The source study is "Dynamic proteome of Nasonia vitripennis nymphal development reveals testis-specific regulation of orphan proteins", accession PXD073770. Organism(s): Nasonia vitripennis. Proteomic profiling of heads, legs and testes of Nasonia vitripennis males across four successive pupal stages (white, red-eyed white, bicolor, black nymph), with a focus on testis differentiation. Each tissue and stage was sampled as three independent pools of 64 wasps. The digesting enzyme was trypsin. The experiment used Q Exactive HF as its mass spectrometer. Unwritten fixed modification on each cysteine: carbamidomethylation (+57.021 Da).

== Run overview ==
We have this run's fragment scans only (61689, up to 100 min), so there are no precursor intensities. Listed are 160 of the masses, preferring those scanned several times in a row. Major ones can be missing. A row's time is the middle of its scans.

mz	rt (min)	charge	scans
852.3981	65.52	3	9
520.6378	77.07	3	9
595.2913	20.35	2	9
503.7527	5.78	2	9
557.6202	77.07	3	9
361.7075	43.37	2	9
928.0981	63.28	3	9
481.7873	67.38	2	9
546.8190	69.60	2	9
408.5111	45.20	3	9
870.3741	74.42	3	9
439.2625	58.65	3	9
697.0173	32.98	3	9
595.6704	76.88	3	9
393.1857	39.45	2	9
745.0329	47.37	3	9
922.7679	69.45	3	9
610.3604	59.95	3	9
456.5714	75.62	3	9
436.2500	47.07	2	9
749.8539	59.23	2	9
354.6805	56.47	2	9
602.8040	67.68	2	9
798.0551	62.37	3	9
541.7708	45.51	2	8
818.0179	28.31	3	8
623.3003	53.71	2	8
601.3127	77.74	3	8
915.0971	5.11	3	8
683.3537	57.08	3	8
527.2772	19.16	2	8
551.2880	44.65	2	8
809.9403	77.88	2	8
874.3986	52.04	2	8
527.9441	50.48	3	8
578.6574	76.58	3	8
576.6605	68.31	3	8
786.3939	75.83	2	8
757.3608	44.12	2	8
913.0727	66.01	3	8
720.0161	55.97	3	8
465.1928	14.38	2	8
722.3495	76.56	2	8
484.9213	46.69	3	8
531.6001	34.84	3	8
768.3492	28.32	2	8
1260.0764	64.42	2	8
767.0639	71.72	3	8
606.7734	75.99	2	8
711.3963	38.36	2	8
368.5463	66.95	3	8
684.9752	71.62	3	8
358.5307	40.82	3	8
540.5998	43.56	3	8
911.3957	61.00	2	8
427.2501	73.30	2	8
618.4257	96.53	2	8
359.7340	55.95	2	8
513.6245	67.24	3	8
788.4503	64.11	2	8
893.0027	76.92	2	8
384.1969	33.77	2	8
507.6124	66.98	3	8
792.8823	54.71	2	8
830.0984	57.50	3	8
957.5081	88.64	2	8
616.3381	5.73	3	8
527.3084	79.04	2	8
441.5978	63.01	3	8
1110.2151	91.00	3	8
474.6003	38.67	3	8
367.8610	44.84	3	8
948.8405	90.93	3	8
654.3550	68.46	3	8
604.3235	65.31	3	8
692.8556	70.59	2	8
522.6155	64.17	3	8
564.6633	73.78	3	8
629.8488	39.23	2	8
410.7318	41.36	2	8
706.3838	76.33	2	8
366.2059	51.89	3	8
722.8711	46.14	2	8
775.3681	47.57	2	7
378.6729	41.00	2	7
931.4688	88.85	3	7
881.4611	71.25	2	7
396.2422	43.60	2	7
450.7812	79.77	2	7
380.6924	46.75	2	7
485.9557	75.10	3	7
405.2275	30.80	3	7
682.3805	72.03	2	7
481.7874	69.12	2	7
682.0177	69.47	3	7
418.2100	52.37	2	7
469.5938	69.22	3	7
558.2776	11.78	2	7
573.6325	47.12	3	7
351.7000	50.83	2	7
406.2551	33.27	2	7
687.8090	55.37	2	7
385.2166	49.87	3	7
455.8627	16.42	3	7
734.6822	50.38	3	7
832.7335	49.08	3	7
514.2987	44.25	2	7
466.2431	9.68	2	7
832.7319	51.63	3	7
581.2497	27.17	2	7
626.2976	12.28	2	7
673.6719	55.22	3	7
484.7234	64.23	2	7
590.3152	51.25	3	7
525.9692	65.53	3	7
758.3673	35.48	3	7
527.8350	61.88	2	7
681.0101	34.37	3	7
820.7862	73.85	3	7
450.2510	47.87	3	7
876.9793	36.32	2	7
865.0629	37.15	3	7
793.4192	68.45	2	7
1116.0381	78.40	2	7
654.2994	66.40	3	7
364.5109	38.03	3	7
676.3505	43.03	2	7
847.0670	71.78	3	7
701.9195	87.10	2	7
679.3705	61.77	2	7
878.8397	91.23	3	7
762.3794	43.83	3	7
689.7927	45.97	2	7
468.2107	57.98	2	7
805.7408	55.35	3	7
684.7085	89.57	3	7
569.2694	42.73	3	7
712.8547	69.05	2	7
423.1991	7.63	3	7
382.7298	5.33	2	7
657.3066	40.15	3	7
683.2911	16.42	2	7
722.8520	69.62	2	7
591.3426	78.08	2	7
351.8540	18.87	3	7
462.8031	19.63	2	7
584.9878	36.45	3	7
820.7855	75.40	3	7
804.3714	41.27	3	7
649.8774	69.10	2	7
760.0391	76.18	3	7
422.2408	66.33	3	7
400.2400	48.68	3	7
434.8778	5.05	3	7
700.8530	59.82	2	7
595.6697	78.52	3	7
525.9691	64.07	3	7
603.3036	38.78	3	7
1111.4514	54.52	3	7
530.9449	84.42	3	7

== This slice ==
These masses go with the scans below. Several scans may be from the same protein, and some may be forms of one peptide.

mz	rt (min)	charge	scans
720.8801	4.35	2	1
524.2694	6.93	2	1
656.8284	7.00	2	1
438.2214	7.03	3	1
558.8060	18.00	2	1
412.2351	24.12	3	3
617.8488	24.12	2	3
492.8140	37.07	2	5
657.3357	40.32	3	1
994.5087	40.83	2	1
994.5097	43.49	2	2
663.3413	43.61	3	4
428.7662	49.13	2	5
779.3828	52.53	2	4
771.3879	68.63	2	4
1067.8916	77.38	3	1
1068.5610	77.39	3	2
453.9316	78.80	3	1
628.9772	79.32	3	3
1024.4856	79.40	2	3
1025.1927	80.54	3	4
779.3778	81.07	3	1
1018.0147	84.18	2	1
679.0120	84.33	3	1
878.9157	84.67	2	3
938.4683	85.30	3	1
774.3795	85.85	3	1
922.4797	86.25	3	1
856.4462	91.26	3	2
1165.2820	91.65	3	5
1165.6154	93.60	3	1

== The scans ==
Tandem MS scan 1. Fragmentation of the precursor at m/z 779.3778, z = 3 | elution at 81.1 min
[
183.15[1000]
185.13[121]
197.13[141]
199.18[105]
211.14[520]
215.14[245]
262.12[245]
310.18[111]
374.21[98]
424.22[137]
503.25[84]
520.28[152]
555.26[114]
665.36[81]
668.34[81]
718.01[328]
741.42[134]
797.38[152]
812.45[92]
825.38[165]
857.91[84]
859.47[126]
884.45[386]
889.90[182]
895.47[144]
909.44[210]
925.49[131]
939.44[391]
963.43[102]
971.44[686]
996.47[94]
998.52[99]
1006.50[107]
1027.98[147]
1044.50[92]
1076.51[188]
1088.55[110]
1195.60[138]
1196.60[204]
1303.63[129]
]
Call: ALPIYEM(ox)AQNTYKELMNYK
Match probability: 90%
Source protein: Apolipophorins (100120378, A0A7M7G5E8)
What each peak is: y15++ = 971.44, y15-CH4SO++ = 939.44, y17+++ = 718.01, y17++ = 1076.51, y14++ = 889.90, y13++ = 825.38, y6 = 797.38, y16++ = 1027.98, y3 = 424.22, y7 = 925.49, y10 = 1303.63, b2 = 185.13, y4 = 555.26, y2 = 310.18, y8 = 1088.55, internal PIY = 374.21, y17-CH4SO++ = 1044.50, internal PIYE = 503.25, y5 = 668.34

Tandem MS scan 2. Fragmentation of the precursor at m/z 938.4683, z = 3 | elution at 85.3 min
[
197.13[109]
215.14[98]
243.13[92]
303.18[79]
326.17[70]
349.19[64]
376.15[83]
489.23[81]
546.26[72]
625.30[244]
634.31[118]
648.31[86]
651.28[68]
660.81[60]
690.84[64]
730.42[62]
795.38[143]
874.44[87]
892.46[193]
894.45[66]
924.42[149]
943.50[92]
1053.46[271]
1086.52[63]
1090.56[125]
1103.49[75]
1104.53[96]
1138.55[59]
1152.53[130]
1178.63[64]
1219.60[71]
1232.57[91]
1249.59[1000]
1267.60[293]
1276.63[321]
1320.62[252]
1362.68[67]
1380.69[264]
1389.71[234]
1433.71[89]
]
Call: ELMNYKIPDYIIAPVEEFCNNIK
Match probability: 99%
Source protein: Apolipophorins (100120378, A0A7M7G5E8)
What each peak is: y10 = 1249.59, b10 = 1267.60, y8 = 1053.46, b11 = 1380.69, y11 = 1320.62, y10++ = 625.30, b7 = 892.46, y7 = 924.42, y6 = 795.38, y9 = 1152.53, b10++ = 634.31, internal PV = 197.13, a2 = 215.14, b9 = 1104.53, b2 = 243.13, y10-NH3 = 1232.57, y12 = 1433.71, b7-H2O = 874.44, y5 = 648.31, internal PDY = 376.15, internal IPDY = 489.23, internal IPD = 326.17, b5 = 651.28, b11-H2O = 1362.68, b11++ = 690.84, b9-H2O = 1086.52, y11++ = 660.81

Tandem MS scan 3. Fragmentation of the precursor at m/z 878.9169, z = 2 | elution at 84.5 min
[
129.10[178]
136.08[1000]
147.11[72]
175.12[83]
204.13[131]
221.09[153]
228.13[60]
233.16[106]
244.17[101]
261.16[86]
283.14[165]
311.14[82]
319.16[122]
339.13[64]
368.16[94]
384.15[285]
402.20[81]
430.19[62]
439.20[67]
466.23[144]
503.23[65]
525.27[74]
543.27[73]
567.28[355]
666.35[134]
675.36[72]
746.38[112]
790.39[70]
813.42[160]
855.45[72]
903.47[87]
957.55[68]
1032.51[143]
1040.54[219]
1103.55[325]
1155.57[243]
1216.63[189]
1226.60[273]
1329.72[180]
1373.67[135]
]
Call: YGYFADGGLFVTFDGK
Match probability: 99%
Source protein: Apolipophorins (100120378, A0A7M7G5E8)
What each peak is: imm. Y = 136.08, y5 = 567.28, b3 = 384.15, y12 = 1226.60, y11 = 1155.57, y10 = 1040.54, y1-H2O = 129.10, internal YF-CO = 283.14, y7 = 813.42, b2 = 221.09, y4 = 466.23, y13 = 1373.67, y6 = 666.35, y2 = 204.13, y3 = 319.16, internal LF-CO = 233.16, internal GYF = 368.16, internal LF = 261.16, internal YF = 311.14, y1 = 147.11, internal GYFA = 439.20, internal GGL = 228.13

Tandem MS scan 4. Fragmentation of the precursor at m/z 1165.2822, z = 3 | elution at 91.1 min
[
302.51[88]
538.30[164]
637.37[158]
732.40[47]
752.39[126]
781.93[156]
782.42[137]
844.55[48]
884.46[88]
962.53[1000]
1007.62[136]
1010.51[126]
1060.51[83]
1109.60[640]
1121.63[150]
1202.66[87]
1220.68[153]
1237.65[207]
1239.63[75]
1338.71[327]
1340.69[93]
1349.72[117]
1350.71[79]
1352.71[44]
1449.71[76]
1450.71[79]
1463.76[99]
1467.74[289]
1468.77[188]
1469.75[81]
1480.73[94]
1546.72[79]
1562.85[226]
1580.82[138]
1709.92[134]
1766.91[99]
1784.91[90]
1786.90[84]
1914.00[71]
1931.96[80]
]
Call: SIIGLLQSHATVENVFGFLETQFPIDVSYLR
Match probability: 99%
Source protein: Apolipophorins (100120378, A0A7M7G5E8)
What each peak is: y8 = 962.53, y9 = 1109.60, y11 = 1338.71, y12 = 1467.74, b15 = 1562.85, y10 = 1237.65, y4 = 538.30, y5 = 637.37, b15++ = 781.93, b12 = 1220.68, b11 = 1121.63, y13 = 1580.82, b16 = 1709.92, y6 = 752.39, b13 = 1349.72, b17 = 1766.91, b14 = 1463.76, y15 = 1784.91, y15-NH3++ = 884.46, b27-H2O++ = 1469.75, y16 = 1931.96, y12-NH3 = 1450.71, y12-H2O = 1449.71, b18 = 1914.00, b14++ = 732.40

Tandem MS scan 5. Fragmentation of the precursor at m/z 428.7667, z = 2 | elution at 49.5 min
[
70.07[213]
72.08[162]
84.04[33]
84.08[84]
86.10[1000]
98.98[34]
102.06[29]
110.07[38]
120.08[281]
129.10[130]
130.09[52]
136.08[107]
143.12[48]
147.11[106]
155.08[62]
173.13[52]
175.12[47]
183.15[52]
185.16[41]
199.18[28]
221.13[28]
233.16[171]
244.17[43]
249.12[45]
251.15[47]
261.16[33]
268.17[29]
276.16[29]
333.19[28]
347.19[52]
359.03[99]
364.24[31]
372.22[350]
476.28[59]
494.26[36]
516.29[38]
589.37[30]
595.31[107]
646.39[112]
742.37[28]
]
Call: LPGLSTIR
Match probability: 99%
Source protein: Apolipophorins (100120378, A0A7M7G5E8)
What each peak is: imm. L/I = 86.10, y7++ = 372.22, imm. P = 70.07, y6 = 646.39, internal PG = 155.08, y4 = 476.28, a2 = 183.15, y1 = 175.12, y5 = 589.37, b3 = 268.17

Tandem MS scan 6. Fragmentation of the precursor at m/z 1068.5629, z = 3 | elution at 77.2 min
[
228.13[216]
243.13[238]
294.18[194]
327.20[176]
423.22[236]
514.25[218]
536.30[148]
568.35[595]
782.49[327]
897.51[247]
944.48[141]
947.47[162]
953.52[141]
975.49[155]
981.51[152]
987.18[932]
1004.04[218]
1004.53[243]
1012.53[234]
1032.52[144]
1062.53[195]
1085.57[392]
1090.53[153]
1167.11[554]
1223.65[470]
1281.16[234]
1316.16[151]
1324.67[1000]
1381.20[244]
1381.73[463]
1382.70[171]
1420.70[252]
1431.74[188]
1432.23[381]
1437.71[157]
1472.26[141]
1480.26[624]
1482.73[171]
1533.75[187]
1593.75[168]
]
Call: ELPTISDLYYTYRPINHLDDTIPPARK selected as M+2
Match probability: 99%
Source protein: Apolipophorins (100120378, A0A7M7G5E8)
What each peak is: y22++ = 1324.67, y25+++ = 987.18, y25++ = 1480.26, y5 = 568.35, y19++ = 1167.11, y20++ = 1223.65, y18++ = 1085.57, y24++ iso1 = 1432.23, y7 = 782.49, y8 = 897.51, y23++ = 1381.20, a9 = 1004.53, b2 = 243.13, b4-H2O = 423.22, y9 = 1012.53, y21++ = 1281.16, y17++ = 1004.04, internal PTISD = 514.25, internal IN = 228.13, y24++ = 1431.74, y22-NH3++ = 1316.16, b5-H2O = 536.30, b9 = 1032.52, y16++ = 953.52

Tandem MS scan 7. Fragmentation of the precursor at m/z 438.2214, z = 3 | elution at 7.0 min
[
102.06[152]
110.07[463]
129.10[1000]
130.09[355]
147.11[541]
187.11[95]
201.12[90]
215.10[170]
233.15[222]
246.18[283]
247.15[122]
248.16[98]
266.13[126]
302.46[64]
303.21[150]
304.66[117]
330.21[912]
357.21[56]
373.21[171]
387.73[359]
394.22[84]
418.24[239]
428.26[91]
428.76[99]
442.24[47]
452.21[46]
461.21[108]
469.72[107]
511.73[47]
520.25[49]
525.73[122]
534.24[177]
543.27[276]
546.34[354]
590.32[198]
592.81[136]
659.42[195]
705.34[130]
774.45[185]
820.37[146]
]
Call: HQKVDDTNEVK
Match probability: 99%
Source protein: Apolipophorins (100120378, A0A7M7G5E8)
What each peak is: y1-H2O = 129.10, y1 = 147.11, imm. H = 110.07, y1-NH3 = 130.09, y2 = 246.18, y5 = 590.32, b9++ = 534.24, imm. E = 102.06, y7 = 820.37, y6 = 705.34, b2 = 266.13, b9-NH3++ = 525.73, b4++ = 247.15, b5++ = 304.66, b8-NH3++ = 461.21, b8++ = 469.72, b3 = 394.22, y3-H2O = 357.21
Apparently also in the isolation window: VDIKDRK (2+), giving b2 = 215.10, y2 = 303.21, y3 = 418.24, y4 = 546.34, y5 = 659.42, y6 = 774.45

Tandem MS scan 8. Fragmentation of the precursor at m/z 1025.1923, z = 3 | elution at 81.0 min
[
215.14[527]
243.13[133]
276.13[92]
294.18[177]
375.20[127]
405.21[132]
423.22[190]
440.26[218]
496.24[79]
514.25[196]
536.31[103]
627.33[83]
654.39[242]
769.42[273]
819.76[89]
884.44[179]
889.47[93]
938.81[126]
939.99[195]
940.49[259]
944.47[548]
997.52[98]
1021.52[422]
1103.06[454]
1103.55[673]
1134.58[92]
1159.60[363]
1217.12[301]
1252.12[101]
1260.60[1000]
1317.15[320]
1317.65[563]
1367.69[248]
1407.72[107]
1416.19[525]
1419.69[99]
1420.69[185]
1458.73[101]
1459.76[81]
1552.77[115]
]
Call: ELPTISDLYYTYRPINHLDDTIPPAR
Match probability: 99%
Source protein: Apolipophorins (100120378, A0A7M7G5E8)
What each peak is: y18++ iso1 = 1103.55, b22++ = 1317.65, a2 = 215.14, y18++ = 1103.06, y17++ = 1021.52, y19++ = 1159.60, y20++ = 1217.12, y7 = 769.42, y16++ iso1 = 940.49, y23++ = 1367.69, y6 = 654.39, y4 = 440.26, internal PTISD = 514.25, y16++ = 939.99, b4-H2O = 423.22, y8 = 884.44, b2 = 243.13, y24-NH3++ = 1407.72, b5-H2O = 536.31, b21-H2O++ = 1252.12, y9 = 997.52, y15++ = 889.47, y10 = 1134.58, internal PTISDL = 627.33

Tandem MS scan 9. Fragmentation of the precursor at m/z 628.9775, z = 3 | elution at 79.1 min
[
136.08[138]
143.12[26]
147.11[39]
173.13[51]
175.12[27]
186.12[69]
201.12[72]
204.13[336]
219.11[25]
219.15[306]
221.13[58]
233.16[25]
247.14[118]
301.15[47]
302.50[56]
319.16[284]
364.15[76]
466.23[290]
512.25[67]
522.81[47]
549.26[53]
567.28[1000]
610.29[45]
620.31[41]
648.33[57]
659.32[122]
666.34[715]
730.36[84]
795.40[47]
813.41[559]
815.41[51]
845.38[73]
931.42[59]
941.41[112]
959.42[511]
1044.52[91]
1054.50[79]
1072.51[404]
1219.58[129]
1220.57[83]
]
Against scan 3, the neutral mass is about 128.09 Da heavier. Shared peaks include scan 3's y1, y2, y3, y4, y5, y6 and y7. Shifted by that mass: scan 3's b3 to 512.25 (b4 here).
Call: KYGYFADGGLFVTFDGK
Match probability: 99%
Source protein: Apolipophorins (100120378, A0A7M7G5E8)
What each peak is: y5 = 567.28, y6 = 666.34, y7 = 813.41, b9 = 959.42, b10 = 1072.51, y2 = 204.13, internal FV-CO = 219.15, y4 = 466.23, y3 = 319.16, imm. Y = 136.08, b11 = 1219.58, b5 = 659.32, internal FV = 247.14, b9-H2O = 941.41, a10 = 1044.52, b6 = 730.36, b10-H2O = 1054.50, internal TFD = 364.15, b7 = 845.38, internal VT = 201.12, y2-H2O = 186.12, b4 = 512.25, a9 = 931.42, y6-H2O = 648.33, y5-H2O = 549.26, internal VT-CO = 173.13, y3-H2O = 301.15, y7-H2O = 795.40, b11++ = 610.29, y1 = 147.11, internal FA = 219.11

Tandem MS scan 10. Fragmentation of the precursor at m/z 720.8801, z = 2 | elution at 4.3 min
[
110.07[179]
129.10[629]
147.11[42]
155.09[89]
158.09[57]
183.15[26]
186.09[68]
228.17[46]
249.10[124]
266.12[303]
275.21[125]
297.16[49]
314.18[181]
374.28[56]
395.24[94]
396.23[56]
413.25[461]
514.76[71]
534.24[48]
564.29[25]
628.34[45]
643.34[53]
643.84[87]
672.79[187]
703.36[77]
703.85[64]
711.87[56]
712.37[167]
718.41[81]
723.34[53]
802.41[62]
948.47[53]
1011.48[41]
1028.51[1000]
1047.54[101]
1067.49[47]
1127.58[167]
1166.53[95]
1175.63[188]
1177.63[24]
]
Against scan 7, this peptide measures about 128.10 Da heavier. Recurring here: that scan's b2, b9++ and y1. Moved by the same mass: that scan's y2 to 374.28 (y3 here), y5 to 718.41 (y6 here), y7 to 948.47 (y8 here).
Call: HQKVDDTNEVKK
Match probability: 90%
Source protein: Apolipophorins (100120378, A0A7M7G5E8)
What each peak is: y1-H2O = 129.10, b2 = 266.12, y10 = 1175.63, imm. H = 110.07, p-NH3++ = 712.37, y2 = 275.21, b2-NH3 = 249.10, y9 = 1047.54, b10 = 1166.53, y11-NH3++ = 643.84, y6 = 718.41, p-H2O++ = 711.87, y3 = 374.28, b6 = 723.34, y11-H2O++ = 643.34, y8 = 948.47, b9++ = 534.24, b9 = 1067.49, y1 = 147.11

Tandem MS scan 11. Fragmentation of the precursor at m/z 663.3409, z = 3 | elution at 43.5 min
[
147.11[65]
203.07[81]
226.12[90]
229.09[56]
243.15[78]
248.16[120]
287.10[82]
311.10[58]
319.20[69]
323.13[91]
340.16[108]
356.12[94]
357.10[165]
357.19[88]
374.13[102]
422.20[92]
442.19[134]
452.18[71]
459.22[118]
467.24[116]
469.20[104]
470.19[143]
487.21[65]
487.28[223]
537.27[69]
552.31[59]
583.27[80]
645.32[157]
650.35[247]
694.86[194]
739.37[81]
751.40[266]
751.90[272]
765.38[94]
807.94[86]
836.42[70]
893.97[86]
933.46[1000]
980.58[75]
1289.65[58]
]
Call: SN(deam)GNLLVNNKPADYPAATK
Match probability: 95%
Source protein: Apolipophorins (100120378, A0A7M7G5E8)
What each peak is: y9 = 933.46, y14++ iso1 = 751.90, y14++ = 751.40, y6 = 650.35, y5 = 487.28, y13++ = 694.86, b4-NH3 = 357.10, y12++ = 645.32, b5-NH3 = 470.19, y2 = 248.16, a5 = 459.22, y9++ = 467.24, b5-H2O = 469.20, b4 = 374.13, b4-H2O = 356.12, y7 = 765.38, internal NNK = 357.19, y15++ = 807.94, internal N(deam)GN = 287.10, b2 = 203.07, b6-NH3 = 583.27, internal NK = 243.15, y8 = 836.42, y3 = 319.20, y1 = 147.11, b5 = 487.21, y12 = 1289.65, internal NN = 229.09

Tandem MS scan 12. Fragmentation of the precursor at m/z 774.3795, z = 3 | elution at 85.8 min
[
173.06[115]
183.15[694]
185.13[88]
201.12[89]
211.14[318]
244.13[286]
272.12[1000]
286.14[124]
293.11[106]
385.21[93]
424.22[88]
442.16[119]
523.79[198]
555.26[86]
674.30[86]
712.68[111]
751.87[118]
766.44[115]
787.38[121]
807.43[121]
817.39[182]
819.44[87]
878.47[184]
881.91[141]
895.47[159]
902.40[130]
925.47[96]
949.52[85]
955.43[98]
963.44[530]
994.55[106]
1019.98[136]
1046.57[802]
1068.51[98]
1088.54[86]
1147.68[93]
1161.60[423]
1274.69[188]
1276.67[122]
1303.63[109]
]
Call: ALPIYEMAQNTYKELMNYK selected as M+1
Match probability: 99%
Source protein: Apolipophorins (100120378, A0A7M7G5E8)
What each peak is: y15++ = 963.44, y13++ = 817.39, y14++ = 881.91, y16++ = 1019.98, y12++ = 751.87, y17+++ = 712.68, y10 = 1303.63, y17++ = 1068.51, y3 = 424.22, b2 = 185.13, y4 = 555.26, y8 = 1088.54

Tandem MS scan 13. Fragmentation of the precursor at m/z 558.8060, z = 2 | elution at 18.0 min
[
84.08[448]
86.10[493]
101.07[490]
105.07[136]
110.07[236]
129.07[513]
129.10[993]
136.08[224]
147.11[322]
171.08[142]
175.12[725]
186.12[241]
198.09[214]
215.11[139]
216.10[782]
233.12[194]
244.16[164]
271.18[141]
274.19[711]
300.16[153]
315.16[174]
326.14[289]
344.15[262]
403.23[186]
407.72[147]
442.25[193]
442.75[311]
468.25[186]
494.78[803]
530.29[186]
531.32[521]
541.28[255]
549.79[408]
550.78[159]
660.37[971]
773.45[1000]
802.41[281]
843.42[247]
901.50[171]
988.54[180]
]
Call: GASQIEKEVR
Match probability: 99%
Source protein: Apolipophorins (100120378, A0A7M7G5E8)
What each peak is: y6 = 773.45, y5 = 660.37, y8++ = 494.78, b3 = 216.10, y1 = 175.12, y2 = 274.19, y4 = 531.32, b2 = 129.07, imm. L/I = 86.10, a2 = 101.07, imm. K-NH3 = 84.08, p-H2O++ = 549.79, y7-NH3++ = 442.75, b4-H2O = 326.14, b4 = 344.15, b8 = 843.42, b3-H2O = 198.09, y7-H2O++ = 442.25, y3 = 403.23, y9++ = 530.29, y8 = 988.54, y7 = 901.50

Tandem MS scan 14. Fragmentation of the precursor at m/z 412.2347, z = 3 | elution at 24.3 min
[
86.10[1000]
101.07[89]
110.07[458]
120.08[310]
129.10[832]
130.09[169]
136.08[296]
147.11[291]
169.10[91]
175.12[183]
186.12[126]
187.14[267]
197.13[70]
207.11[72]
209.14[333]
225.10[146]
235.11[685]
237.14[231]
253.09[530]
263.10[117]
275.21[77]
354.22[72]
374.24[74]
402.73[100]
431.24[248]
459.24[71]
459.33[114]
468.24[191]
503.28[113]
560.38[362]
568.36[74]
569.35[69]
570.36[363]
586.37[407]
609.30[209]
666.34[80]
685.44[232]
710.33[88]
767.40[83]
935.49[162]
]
Call: LGKPATYDQIK selected as M+1
Match probability: 90%
Source protein: Glyceraldehyde-3-phosphate dehydrogenase (100118170, A0A7M7QU19)
What each peak is: imm. L/I = 86.10, y1-H2O = 129.10, imm. Y = 136.08, y1 = 147.11, y8++ = 468.24, y1-NH3 = 130.09, y8 = 935.49, y4 = 503.28, imm. Q = 101.07, y6 = 767.40, y5 = 666.34, b6 = 568.36, y8-H2O++ = 459.24

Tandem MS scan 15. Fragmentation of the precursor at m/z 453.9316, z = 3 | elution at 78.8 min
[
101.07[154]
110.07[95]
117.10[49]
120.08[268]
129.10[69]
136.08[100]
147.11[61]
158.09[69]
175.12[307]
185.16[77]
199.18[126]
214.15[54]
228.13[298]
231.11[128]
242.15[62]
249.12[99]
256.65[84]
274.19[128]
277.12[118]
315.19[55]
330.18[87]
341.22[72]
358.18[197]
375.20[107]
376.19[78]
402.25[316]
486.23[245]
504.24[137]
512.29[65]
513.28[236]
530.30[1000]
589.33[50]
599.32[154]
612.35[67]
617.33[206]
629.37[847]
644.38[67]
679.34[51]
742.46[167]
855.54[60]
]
Call: EFVQLLVQQVR selected as M+1
Match probability: 99%
Source protein: Apolipophorins (100120378, A0A7M7G5E8)
What each peak is: y4 = 530.30, y5 = 629.37, y3 = 402.25, y1 = 175.12, internal VQ = 228.13, imm. F = 120.08, b4-H2O = 486.23, y4-NH3 = 513.28, b5 = 617.33, b3-H2O = 358.18, y6 = 742.46, imm. Q = 101.07, b5-H2O = 599.32, b4 = 504.24, y2 = 274.19, b2 = 277.12, internal FVQ = 375.20, a2 = 249.12, b3 = 376.19, y1-NH3 = 158.09, y5-NH3 = 612.35, y4-H2O = 512.29, internal QL = 242.15, y7 = 855.54, y5++ = 315.19, internal QL-CO = 214.15, a5 = 589.33

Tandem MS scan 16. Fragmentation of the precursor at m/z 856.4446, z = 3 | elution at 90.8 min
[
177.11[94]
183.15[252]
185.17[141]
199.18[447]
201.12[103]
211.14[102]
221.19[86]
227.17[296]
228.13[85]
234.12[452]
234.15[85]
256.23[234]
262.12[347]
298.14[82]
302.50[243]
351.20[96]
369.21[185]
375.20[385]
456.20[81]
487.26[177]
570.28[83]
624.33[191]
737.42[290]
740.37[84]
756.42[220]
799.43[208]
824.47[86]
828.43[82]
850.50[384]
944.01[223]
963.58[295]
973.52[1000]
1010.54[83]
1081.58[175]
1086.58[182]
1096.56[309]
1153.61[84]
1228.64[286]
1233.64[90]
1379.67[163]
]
Call: NFLPTQELKDFFSTVYNYVLK selected as M+1
Match probability: 90%
Source protein: Apolipophorins (100120378, A0A7M7G5E8)
What each peak is: a2 = 234.12, b3 = 375.20, b2 = 262.12, y18++ = 1096.56, y6 = 799.43, y9 = 1086.58, y10 = 1233.64, internal PTQE = 456.20

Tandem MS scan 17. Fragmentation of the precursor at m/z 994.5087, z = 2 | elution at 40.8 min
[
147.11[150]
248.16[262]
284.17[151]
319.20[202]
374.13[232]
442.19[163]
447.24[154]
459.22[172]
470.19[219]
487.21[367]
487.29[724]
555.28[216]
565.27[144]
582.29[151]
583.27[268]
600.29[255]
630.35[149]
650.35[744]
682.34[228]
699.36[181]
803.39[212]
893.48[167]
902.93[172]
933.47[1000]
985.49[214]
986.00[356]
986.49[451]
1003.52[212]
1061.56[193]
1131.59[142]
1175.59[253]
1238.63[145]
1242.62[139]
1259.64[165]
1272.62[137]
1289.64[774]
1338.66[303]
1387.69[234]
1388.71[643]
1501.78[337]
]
Same neutral mass as scan 11, in a different charge state, but 3 min earlier. The peaks in common include that scan's b5, y1, y2, y3, y5, y6, y9 and y12.
Call: SN(deam)GNLLVNNKPADYPAATK
Match probability: 95%
Source protein: Apolipophorins (100120378, A0A7M7G5E8)
What each peak is: y9 = 933.47, y12 = 1289.64, y6 = 650.35, y5 = 487.29, y13 = 1388.71, b5 = 487.21, p-NH3++ = 986.00, y14 = 1501.78, b13 = 1338.66, b6-NH3 = 583.27, y2 = 248.16, b6 = 600.29, y11 = 1175.59, b4 = 374.13, b7-NH3 = 682.34, b5-NH3 = 470.19, p-H2O++ = 985.49, y3 = 319.20, y10 = 1061.56, b7 = 699.36, a5 = 459.22, y17++ = 893.48, b6-H2O = 582.29, y1 = 147.11, y12-NH3 = 1272.62

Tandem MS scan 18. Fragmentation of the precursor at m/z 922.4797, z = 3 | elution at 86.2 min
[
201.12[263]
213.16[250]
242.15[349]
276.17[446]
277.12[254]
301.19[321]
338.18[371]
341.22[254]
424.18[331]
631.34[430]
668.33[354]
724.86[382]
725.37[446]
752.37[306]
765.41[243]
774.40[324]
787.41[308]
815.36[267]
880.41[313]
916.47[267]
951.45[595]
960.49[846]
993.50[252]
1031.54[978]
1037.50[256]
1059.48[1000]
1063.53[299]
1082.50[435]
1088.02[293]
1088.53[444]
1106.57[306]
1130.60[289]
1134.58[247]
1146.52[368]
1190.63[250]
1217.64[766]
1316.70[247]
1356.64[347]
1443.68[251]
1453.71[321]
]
Call: VLNEHQKDIEELVSVASELAQDVAK selected as M+1
Match probability: 90%
Source protein: Apolipophorins (100120378, A0A7M7G5E8)
What each peak is: y10 = 1031.54, y9 = 960.49, y12 = 1217.64, b12++ iso1 = 725.37, y6 = 631.34, b12++ = 724.86, b11++ = 668.33, b13++ = 774.40, y11 = 1130.60, p-NH3+++ = 916.47, y2-NH3 = 201.12, b2 = 213.16, y13 = 1316.70

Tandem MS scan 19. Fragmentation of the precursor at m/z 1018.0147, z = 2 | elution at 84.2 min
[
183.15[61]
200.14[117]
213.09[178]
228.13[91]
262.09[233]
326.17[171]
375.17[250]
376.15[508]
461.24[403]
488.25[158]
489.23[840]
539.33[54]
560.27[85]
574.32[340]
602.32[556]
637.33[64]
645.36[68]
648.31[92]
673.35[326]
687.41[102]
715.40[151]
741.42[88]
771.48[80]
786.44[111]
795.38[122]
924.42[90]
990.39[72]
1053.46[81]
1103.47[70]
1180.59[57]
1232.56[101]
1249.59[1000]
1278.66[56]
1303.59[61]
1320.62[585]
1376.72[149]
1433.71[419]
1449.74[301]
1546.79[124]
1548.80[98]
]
Relative to scan 2, this peptide measures about 778.37 Da lighter. Shared peaks include scan 2's y5, y6, y7, y8, y10, y11 and y12. Moved by the same mass: that scan's b9 to 326.17 (b3 here), b10 to 489.23 (b4 here), b11 to 602.32 (b5 here).
Call: IPDYIIAPVEEFCNNIK
Match probability: 99%
Source protein: Apolipophorins (100120378, A0A7M7G5E8)
What each peak is: y10 = 1249.59, b4 = 489.23, y11 = 1320.62, b5 = 602.32, internal PDY = 376.15, y12 = 1433.71, a4 = 461.24, a5 = 574.32, internal PDYIIA = 673.35, internal PD = 213.09, b3 = 326.17, b6 = 715.40, y13 = 1546.79, y6 = 795.38, internal NI-CO = 200.14, b7 = 786.44, a6 = 687.41, y10-NH3 = 1232.56, y5 = 648.31, internal NI = 228.13, y7 = 924.42, y8 = 1053.46, y11-NH3 = 1303.59, a2 = 183.15
Apparently also in the isolation window: NM(ox)IIVPEMVGSIVGVYNGK (2+), giving b2 = 262.09, b3 = 375.17, b4 = 488.25, y6 = 637.33, y14 = 1449.74, y15 = 1548.80

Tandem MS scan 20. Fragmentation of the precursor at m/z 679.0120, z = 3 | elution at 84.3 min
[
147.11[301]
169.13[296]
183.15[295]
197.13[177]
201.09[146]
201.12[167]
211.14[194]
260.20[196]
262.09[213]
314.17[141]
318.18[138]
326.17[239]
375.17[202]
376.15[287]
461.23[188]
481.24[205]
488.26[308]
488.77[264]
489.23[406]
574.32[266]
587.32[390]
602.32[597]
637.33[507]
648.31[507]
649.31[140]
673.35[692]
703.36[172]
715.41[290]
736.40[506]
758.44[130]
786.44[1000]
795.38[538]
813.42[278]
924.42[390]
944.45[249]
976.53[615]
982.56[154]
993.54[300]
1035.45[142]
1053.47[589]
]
The same neutral mass as scan 19, at another charge and at about the same time. Shared peaks include scan 19's b3, b5, b6, b7, y5, y6, y7 and y8.
Call: IPDYIIAPVEEFCNNIK
Match probability: 99%
Source protein: Apolipophorins (100120378, A0A7M7G5E8)
What each peak is: b7 = 786.44, internal PDYIIA = 673.35, b5 = 602.32, y8 = 1053.47, y6 = 795.38, y5 = 648.31, y7 = 924.42, y1 = 147.11, internal PV-CO = 169.13, a2 = 183.15, b6 = 715.41, internal PDY = 376.15, a5 = 574.32, b3 = 326.17, y2 = 260.20, b2 = 211.14, internal PV = 197.13, b9 = 982.56, y8-H2O = 1035.45, a7 = 758.44

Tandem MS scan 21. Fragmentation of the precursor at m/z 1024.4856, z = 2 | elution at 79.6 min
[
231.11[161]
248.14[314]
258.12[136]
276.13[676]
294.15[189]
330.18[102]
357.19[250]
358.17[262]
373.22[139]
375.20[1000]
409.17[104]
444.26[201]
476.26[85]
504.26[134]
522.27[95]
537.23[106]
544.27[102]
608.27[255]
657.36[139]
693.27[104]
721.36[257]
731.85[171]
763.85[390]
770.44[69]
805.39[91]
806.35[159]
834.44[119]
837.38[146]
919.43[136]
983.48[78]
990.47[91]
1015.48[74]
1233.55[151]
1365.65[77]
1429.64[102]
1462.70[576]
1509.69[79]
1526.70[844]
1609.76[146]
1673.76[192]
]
Call: QFVFPGTCNYILAQDM(ox)K
Match probability: 99%
Source protein: Apolipophorins (100120378, A0A7M7G5E8)
What each peak is: b3 = 375.20, y13 = 1526.70, b2 = 276.13, y13-CH4SO = 1462.70, y13++ = 763.85, a2 = 248.14, b3-NH3 = 358.17, y6 = 721.36, y5 = 608.27, b3-H2O = 357.19, y14 = 1673.76, y2 = 294.15, y13-CH4SO++ = 731.85, y14-CH4SO = 1609.76, y14++ = 837.38, y6-CH4SO = 657.36, b2-H2O = 258.12, b4-H2O = 504.26, y7 = 834.44, y4 = 537.23, y3 = 409.17, internal PGTCNY = 693.27, y5-CH4SO = 544.27, y12 = 1429.64, b4 = 522.27, y14-CH4SO++ = 805.39, y12-CH4SO = 1365.65, p-H2O++ = 1015.48, y7-CH4SO = 770.44

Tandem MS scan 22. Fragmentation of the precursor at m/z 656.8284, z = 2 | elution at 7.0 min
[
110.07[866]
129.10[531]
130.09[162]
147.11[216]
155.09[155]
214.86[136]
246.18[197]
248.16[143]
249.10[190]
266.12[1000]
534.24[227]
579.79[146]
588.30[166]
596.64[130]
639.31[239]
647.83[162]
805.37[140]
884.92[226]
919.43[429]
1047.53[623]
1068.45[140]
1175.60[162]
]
Same neutral mass as scan 7, at another charge and at about the same time. Shared peaks include that scan's b2, b9++, y1 and y2.
Call: HQKVDDTNEVK
Match probability: 99%
Source protein: Apolipophorins (100120378, A0A7M7G5E8)
What each peak is: b2 = 266.12, imm. H = 110.07, y9 = 1047.53, y1-H2O = 129.10, y8 = 919.43, b9++ = 534.24, y1 = 147.11, y2 = 246.18, b2-NH3 = 249.10, y10++ = 588.30, y1-NH3 = 130.09, y10 = 1175.60, y10-NH3++ = 579.79

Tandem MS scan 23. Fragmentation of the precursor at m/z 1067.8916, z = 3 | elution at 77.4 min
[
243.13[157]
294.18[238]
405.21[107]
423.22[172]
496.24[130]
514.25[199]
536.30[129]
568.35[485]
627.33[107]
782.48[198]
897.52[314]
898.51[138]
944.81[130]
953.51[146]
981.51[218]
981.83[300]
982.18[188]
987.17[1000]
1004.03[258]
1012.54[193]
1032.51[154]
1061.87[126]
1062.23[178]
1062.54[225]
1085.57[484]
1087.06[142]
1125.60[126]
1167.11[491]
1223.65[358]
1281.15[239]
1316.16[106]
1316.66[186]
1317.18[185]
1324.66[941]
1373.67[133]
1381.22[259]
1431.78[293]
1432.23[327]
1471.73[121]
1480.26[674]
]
Against scan 8, this peptide measures about 128.10 Da heavier. Recurring here: scan 8's b2. Shifted by that mass: that scan's y4 to 568.35 (y5 here), y6 to 782.48 (y7 here), y7 to 897.52 (y8 here), y8 to 1012.54 (y9 here), y9 to 1125.60 (y10 here).
Call: ELPTISDLYYTYRPINHLDDTIPPARK
Match probability: 99%
Source protein: Apolipophorins (100120378, A0A7M7G5E8)
What each peak is: y25+++ = 987.17, y22++ = 1324.66, y25++ = 1480.26, y19++ = 1167.11, y5 = 568.35, y18++ = 1085.57, y20++ = 1223.65, y8 = 897.52, y23++ = 1381.22, y17++ = 1004.03, y21++ = 1281.15, internal PTISD = 514.25, y7 = 782.48, y9 = 1012.54, y22-NH3++ iso1 = 1316.66, p-NH3+++ = 1062.23, b4-H2O = 423.22, b2 = 243.13, b9 = 1032.51, y16++ = 953.51, b18-NH3++ = 1087.06, b5-H2O = 536.30, y10 = 1125.60, p-H2O+++ = 1061.87, y25-NH3++ = 1471.73, internal PTISDL = 627.33, y22-NH3++ = 1316.16

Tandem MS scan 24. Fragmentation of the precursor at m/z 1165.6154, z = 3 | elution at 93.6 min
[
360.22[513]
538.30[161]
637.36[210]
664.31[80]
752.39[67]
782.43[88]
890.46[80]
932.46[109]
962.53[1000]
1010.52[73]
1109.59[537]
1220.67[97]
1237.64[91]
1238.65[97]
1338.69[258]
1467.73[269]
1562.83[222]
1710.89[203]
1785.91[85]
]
Call: SIIGLLQSHATVENVFGFLETQFPIDVSYLR selected as M+1
Match probability: 70%
Could also be: SIIGLLQSHATVEN(deam)VFGFLETQFPIDVSYLR (10%); SIIGLLQ(deam)SHATVENVFGFLETQFPIDVSYLR (5%); anything else (15%)
Source protein: Apolipophorins (100120378, A0A7M7G5E8)
What each peak is (top candidate): y8 = 962.53, y9 = 1109.59, y12 = 1467.73, y11 = 1338.69, b15 = 1562.83, y5 = 637.36, y14-NH3 = 1710.89, y4 = 538.30, y10 iso1 = 1238.65, b12 = 1220.67, y10 = 1237.64, y6 = 752.39

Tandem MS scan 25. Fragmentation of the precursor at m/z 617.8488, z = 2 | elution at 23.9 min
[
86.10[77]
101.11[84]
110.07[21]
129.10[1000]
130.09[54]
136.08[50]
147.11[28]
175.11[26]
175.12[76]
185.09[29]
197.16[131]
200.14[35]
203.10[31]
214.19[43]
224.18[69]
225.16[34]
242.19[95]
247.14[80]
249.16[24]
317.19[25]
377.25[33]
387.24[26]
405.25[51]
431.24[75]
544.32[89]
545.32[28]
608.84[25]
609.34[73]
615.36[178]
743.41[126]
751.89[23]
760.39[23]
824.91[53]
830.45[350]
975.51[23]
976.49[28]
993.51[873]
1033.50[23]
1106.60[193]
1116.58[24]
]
Call: KIYSQAINAAR
Match probability: 99%
Source protein: Apolipophorins (100120378, A0A7M7G5E8)
What each peak is: y9 = 993.51, y8 = 830.45, y10 = 1106.60, y6 = 615.36, y7 = 743.41, b2 = 242.19, y5 = 544.32, a1 = 101.11, imm. L/I = 86.10, y1 = 175.12, y4 = 431.24, p-NH3++ = 609.34, b2-H2O = 224.18, b3 = 405.25, imm. Y = 136.08, a2 = 214.19, b2-NH3 = 225.16, a3 = 377.25, y9-NH3 = 976.49, b3-H2O = 387.24, y3 = 317.19, p-H2O++ = 608.84, y9-H2O = 975.51

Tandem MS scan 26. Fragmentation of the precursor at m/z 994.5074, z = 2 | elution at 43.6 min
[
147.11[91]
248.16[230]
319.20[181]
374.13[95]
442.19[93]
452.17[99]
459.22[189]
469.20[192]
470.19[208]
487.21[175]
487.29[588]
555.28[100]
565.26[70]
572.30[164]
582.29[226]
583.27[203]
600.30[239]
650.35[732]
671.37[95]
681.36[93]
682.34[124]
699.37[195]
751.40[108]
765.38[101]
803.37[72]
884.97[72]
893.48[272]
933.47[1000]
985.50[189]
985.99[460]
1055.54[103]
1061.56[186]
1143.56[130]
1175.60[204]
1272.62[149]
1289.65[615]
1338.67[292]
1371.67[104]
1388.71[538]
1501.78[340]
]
Same neutral mass as scan 11, at another charge and at about the same time. Recurring here: that scan's y2, y3, y5, y6, y7, y9, y12 and y14++.
Call: SN(deam)GNLLVNNKPADYPAATK
Match probability: 98%
Source protein: Apolipophorins (100120378, A0A7M7G5E8)
What each peak is: y9 = 933.47, y6 = 650.35, y12 = 1289.65, y5 = 487.29, y13 = 1388.71, p-NH3++ = 985.99, b13 = 1338.67, y17++ = 893.48, b6 = 600.30, y2 = 248.16, b6-H2O = 582.29, b5-NH3 = 470.19, y11 = 1175.60, b6-NH3 = 583.27, b7 = 699.37, b5-H2O = 469.20, a5 = 459.22, p-H2O++ = 985.50, y10 = 1061.56, y3 = 319.20, b5 = 487.21, a6 = 572.30, y12-NH3 = 1272.62, b7-NH3 = 682.34, y14++ = 751.40, b10 = 1055.54, y7 = 765.38, a7 = 671.37, b4 = 374.13, y1 = 147.11, y17-NH3++ = 884.97

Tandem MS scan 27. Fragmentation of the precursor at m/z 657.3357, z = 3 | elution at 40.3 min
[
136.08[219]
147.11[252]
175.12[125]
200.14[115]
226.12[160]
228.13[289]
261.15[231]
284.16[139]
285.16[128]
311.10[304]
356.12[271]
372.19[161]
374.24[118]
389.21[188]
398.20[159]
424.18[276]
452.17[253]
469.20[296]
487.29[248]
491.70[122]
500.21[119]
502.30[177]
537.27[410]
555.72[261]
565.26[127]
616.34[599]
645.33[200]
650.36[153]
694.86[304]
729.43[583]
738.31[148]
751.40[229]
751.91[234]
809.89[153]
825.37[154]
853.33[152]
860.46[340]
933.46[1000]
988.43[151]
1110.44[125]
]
Call: SN(-nh3)GNLLVNNKPADYPAATK
Match probability: 20%
Could also be: SNGN(-nh3)LLVNNKPADYPAATK (20%); anything else (60%)
Too few site-determining ions to place the modification firmly.
Source protein: Apolipophorins (100120378, A0A7M7G5E8), if the peptide is right
What each peak is (top candidate): y9 = 933.46, y13++ = 694.86, b5 = 469.20, b4 = 356.12, b5-NH3 = 452.17, y1 = 147.11, y5 = 487.29, y14++ iso1 = 751.91, y14++ = 751.40, imm. Y = 136.08, y12++ = 645.33, internal GNL = 285.16, b6-NH3 = 565.26

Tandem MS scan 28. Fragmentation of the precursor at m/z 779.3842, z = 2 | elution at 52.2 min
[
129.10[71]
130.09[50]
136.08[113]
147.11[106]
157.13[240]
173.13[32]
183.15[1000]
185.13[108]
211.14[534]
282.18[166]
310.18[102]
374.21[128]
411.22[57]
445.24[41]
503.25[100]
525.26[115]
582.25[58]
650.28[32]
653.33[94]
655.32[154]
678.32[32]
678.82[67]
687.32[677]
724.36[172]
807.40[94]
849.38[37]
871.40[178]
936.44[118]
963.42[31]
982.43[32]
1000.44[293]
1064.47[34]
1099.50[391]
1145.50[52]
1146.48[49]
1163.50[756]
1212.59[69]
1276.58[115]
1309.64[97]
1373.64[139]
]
Relative to scan 1, this peptide measures about 778.36 Da lighter. Shared peaks include that scan's b2 and y2. Moved by the same mass, divided by the ion's charge: that scan's y10 to 525.26 (y4 here), y15++ to 582.25 (y9++ here), y17++ to 687.32 (y11++ here).
Call: ALPIYEM(ox)AQNTYK
Match probability: 99%
Source protein: Apolipophorins (100120378, A0A7M7G5E8)
What each peak is: internal LP-CO = 183.15, y9 = 1163.50, y11++ = 687.32, internal LP = 211.14, y9-CH4SO = 1099.50, y8 = 1000.44, a2 = 157.13, y7 = 871.40, y6 = 724.36, b3 = 282.18, y11-CH4SO++ = 655.32, y11 = 1373.64, internal PIY = 374.21, y8-CH4SO = 936.44, y4 = 525.26, y10 = 1276.58, imm. Y = 136.08, b2 = 185.13, y1 = 147.11, y2 = 310.18, y11-CH4SO = 1309.64, y5 = 653.33, y7-CH4SO = 807.40, y1-H2O = 129.10, y10-CH4SO = 1212.59, y9++ = 582.25, y3 = 411.22, y1-NH3 = 130.09, y9-NH3 = 1146.48, internal PIYEM(ox) = 650.28, y8-H2O = 982.43, y11-H2O++ = 678.32

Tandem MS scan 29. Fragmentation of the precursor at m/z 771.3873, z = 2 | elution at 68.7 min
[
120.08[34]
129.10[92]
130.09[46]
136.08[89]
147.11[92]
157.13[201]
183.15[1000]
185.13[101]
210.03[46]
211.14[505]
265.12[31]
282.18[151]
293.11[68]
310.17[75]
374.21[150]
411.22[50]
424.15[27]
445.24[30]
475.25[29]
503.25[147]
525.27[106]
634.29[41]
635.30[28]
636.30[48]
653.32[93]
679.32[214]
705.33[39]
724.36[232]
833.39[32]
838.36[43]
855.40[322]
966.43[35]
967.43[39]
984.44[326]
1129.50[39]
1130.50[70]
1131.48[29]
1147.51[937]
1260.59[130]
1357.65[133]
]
Against scan 28, this peptide measures about 15.99 Da lighter. Recurring here: scan 28's b2, b3, y1, y2, y3, y4, y5 and y6. Shifted by that mass: scan 28's y7 to 855.40, y8 to 984.44, y9 to 1147.51, y10 to 1260.59, y11 to 1357.65.
Call: ALPIYEMAQNTYK
Match probability: 99%
Source protein: Apolipophorins (100120378, A0A7M7G5E8)
What each peak is: internal LP-CO = 183.15, y9 = 1147.51, internal LP = 211.14, y8 = 984.44, y7 = 855.40, y6 = 724.36, y11++ = 679.32, a2 = 157.13, b3 = 282.18, internal PIY = 374.21, internal PIYE = 503.25, y11 = 1357.65, y10 = 1260.59, y4 = 525.27, b2 = 185.13, y5 = 653.32, y1-H2O = 129.10, y1 = 147.11, imm. Y = 136.08, y2 = 310.17, internal YE = 293.11, y3 = 411.22, y5-NH3 = 636.30, y1-NH3 = 130.09, internal PIYEM = 634.29, y8-H2O iso1 = 967.43, internal PIYEMA = 705.33, y9-H2O = 1129.50, y8-H2O = 966.43, internal TY = 265.12, internal YEM = 424.15

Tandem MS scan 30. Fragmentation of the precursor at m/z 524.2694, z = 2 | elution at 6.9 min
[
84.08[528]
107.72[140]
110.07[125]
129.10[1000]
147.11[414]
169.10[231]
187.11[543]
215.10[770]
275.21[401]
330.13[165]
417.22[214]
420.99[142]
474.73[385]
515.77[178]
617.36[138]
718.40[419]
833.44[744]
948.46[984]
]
Against scan 10, the neutral mass is about 393.22 Da lighter. The peaks in common include that scan's y1, y2, y6 and y8. Moved by the same mass: scan 10's b6 to 330.13 (b3 here).
Call: VDDTNEVKK
Match probability: 99%
Source protein: Apolipophorins (100120378, A0A7M7G5E8)
What each peak is: y1-H2O = 129.10, y8 = 948.46, b2 = 215.10, y7 = 833.44, a2 = 187.11, imm. K-NH3 = 84.08, y6 = 718.40, y1 = 147.11, y2 = 275.21, y8++ = 474.73, y7++ = 417.22, b3 = 330.13, y5 = 617.36

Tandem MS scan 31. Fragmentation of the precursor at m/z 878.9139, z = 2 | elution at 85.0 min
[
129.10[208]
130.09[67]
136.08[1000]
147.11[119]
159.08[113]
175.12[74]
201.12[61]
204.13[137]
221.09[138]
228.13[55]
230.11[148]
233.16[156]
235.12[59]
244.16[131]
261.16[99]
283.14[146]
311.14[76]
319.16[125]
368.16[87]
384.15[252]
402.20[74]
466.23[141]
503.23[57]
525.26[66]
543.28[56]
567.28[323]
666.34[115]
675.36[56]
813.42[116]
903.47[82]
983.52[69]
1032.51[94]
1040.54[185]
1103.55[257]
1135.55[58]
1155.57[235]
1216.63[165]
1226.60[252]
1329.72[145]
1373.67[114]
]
Same precursor as scan 3. Shared peaks include scan 3's y4, y5, y6, y7, y10, y11, y12 and y13.
Call: YGYFADGGLFVTFDGK
Match probability: 99%
Source protein: Apolipophorins (100120378, A0A7M7G5E8)
What each peak is: imm. Y = 136.08, y5 = 567.28, b3 = 384.15, y12 = 1226.60, y11 = 1155.57, y1-H2O = 129.10, y10 = 1040.54, internal LF-CO = 233.16, internal YF-CO = 283.14, y4 = 466.23, b2 = 221.09, y2 = 204.13, y3 = 319.16, y1 = 147.11, y7 = 813.42, y6 = 666.34, y13 = 1373.67, internal LF = 261.16, internal GYF = 368.16, internal YF = 311.14, y9 = 983.52, y1-NH3 = 130.09, internal VT = 201.12, internal GGL = 228.13

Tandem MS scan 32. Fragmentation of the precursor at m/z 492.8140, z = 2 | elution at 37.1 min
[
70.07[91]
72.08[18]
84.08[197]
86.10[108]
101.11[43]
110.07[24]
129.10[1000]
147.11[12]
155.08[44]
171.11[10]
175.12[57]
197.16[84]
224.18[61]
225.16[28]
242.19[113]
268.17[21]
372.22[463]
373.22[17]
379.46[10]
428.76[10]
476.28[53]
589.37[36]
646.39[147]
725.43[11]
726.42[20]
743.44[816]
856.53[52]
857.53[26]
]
Relative to scan 5, this peptide measures about 128.09 Da heavier. Shared peaks include that scan's y1, y4, y5, y6 and y7++.
Call: KLPGLSTIR
Match probability: 99%
Source protein: Apolipophorins (100120378, A0A7M7G5E8)
What each peak is: y7 = 743.44, y7++ = 372.22, imm. K-NH3 = 84.08, y6 = 646.39, b2 = 242.19, imm. L/I = 86.10, imm. P = 70.07, b2-H2O = 224.18, y1 = 175.12, y4 = 476.28, internal PG = 155.08, a1 = 101.11, y5 = 589.37, b2-NH3 = 225.16, internal LPG = 268.17, y7-H2O = 725.43, internal GL = 171.11, y8++ = 428.76

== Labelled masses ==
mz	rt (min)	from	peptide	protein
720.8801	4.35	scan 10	HQKVDDTNEVKK	Apolipophorins (A0A7M7G5E8)
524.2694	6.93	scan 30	VDDTNEVKK	Apolipophorins (A0A7M7G5E8)
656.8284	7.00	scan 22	HQKVDDTNEVK	Apolipophorins (A0A7M7G5E8)
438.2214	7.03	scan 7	HQKVDDTNEVK	Apolipophorins (A0A7M7G5E8)
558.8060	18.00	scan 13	GASQIEKEVR	Apolipophorins (A0A7M7G5E8)
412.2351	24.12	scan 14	LGKPATYDQIK selected as M+1	Glyceraldehyde-3-phosphate dehydrogenase (A0A7M7QU19)
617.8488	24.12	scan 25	KIYSQAINAAR	Apolipophorins (A0A7M7G5E8)
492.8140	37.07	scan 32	KLPGLSTIR	Apolipophorins (A0A7M7G5E8)
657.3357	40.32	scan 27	SN(-nh3)GNLLVNNKPADYPAATK (only a guess)	Apolipophorins (A0A7M7G5E8), if the peptide is right
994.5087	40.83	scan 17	SN(deam)GNLLVNNKPADYPAATK	Apolipophorins (A0A7M7G5E8)
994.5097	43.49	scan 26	SN(deam)GNLLVNNKPADYPAATK	Apolipophorins (A0A7M7G5E8)
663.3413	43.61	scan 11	SN(deam)GNLLVNNKPADYPAATK	Apolipophorins (A0A7M7G5E8)
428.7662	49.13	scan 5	LPGLSTIR	Apolipophorins (A0A7M7G5E8)
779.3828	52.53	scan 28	ALPIYEM(ox)AQNTYK	Apolipophorins (A0A7M7G5E8)
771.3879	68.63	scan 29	ALPIYEMAQNTYK	Apolipophorins (A0A7M7G5E8)
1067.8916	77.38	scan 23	ELPTISDLYYTYRPINHLDDTIPPARK	Apolipophorins (A0A7M7G5E8)
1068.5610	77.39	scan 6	ELPTISDLYYTYRPINHLDDTIPPARK selected as M+2	Apolipophorins (A0A7M7G5E8)
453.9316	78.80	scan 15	EFVQLLVQQVR selected as M+1	Apolipophorins (A0A7M7G5E8)
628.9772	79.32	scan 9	KYGYFADGGLFVTFDGK	Apolipophorins (A0A7M7G5E8)
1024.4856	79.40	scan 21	QFVFPGTCNYILAQDM(ox)K	Apolipophorins (A0A7M7G5E8)
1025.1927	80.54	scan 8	ELPTISDLYYTYRPINHLDDTIPPAR	Apolipophorins (A0A7M7G5E8)
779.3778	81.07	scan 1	ALPIYEM(ox)AQNTYKELMNYK	Apolipophorins (A0A7M7G5E8)
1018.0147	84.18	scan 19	IPDYIIAPVEEFCNNIK	Apolipophorins (A0A7M7G5E8)
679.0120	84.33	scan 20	IPDYIIAPVEEFCNNIK	Apolipophorins (A0A7M7G5E8)
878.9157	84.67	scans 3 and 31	YGYFADGGLFVTFDGK	Apolipophorins (A0A7M7G5E8)
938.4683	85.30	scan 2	ELMNYKIPDYIIAPVEEFCNNIK	Apolipophorins (A0A7M7G5E8)
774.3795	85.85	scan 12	ALPIYEMAQNTYKELMNYK selected as M+1	Apolipophorins (A0A7M7G5E8)
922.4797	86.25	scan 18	VLNEHQKDIEELVSVASELAQDVAK selected as M+1	Apolipophorins (A0A7M7G5E8)
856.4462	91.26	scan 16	NFLPTQELKDFFSTVYNYVLK selected as M+1	Apolipophorins (A0A7M7G5E8)
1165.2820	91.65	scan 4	SIIGLLQSHATVENVFGFLETQFPIDVSYLR	Apolipophorins (A0A7M7G5E8)
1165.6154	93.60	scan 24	SIIGLLQSHATVENVFGFLETQFPIDVSYLR selected as M+1 (modification uncertain)	Apolipophorins (A0A7M7G5E8)

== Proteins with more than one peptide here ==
- Scans 1, 2, 3, 4, 5, 6, 7, 8, 9, 10, 11, 12, 13, 15, 16, 17, 18, 19, 20, 21, 22, 23, 24, 25, 26, 28, 29, 30, 31 and 32: 21 peptides of Apolipophorins (100120378, A0A7M7G5E8). These scans cover residues 2603-2627, 2632-2709, 2713-2774, 2785-2844 and 2875-2893 of its 3385 residues. Scan 27 may belong here too.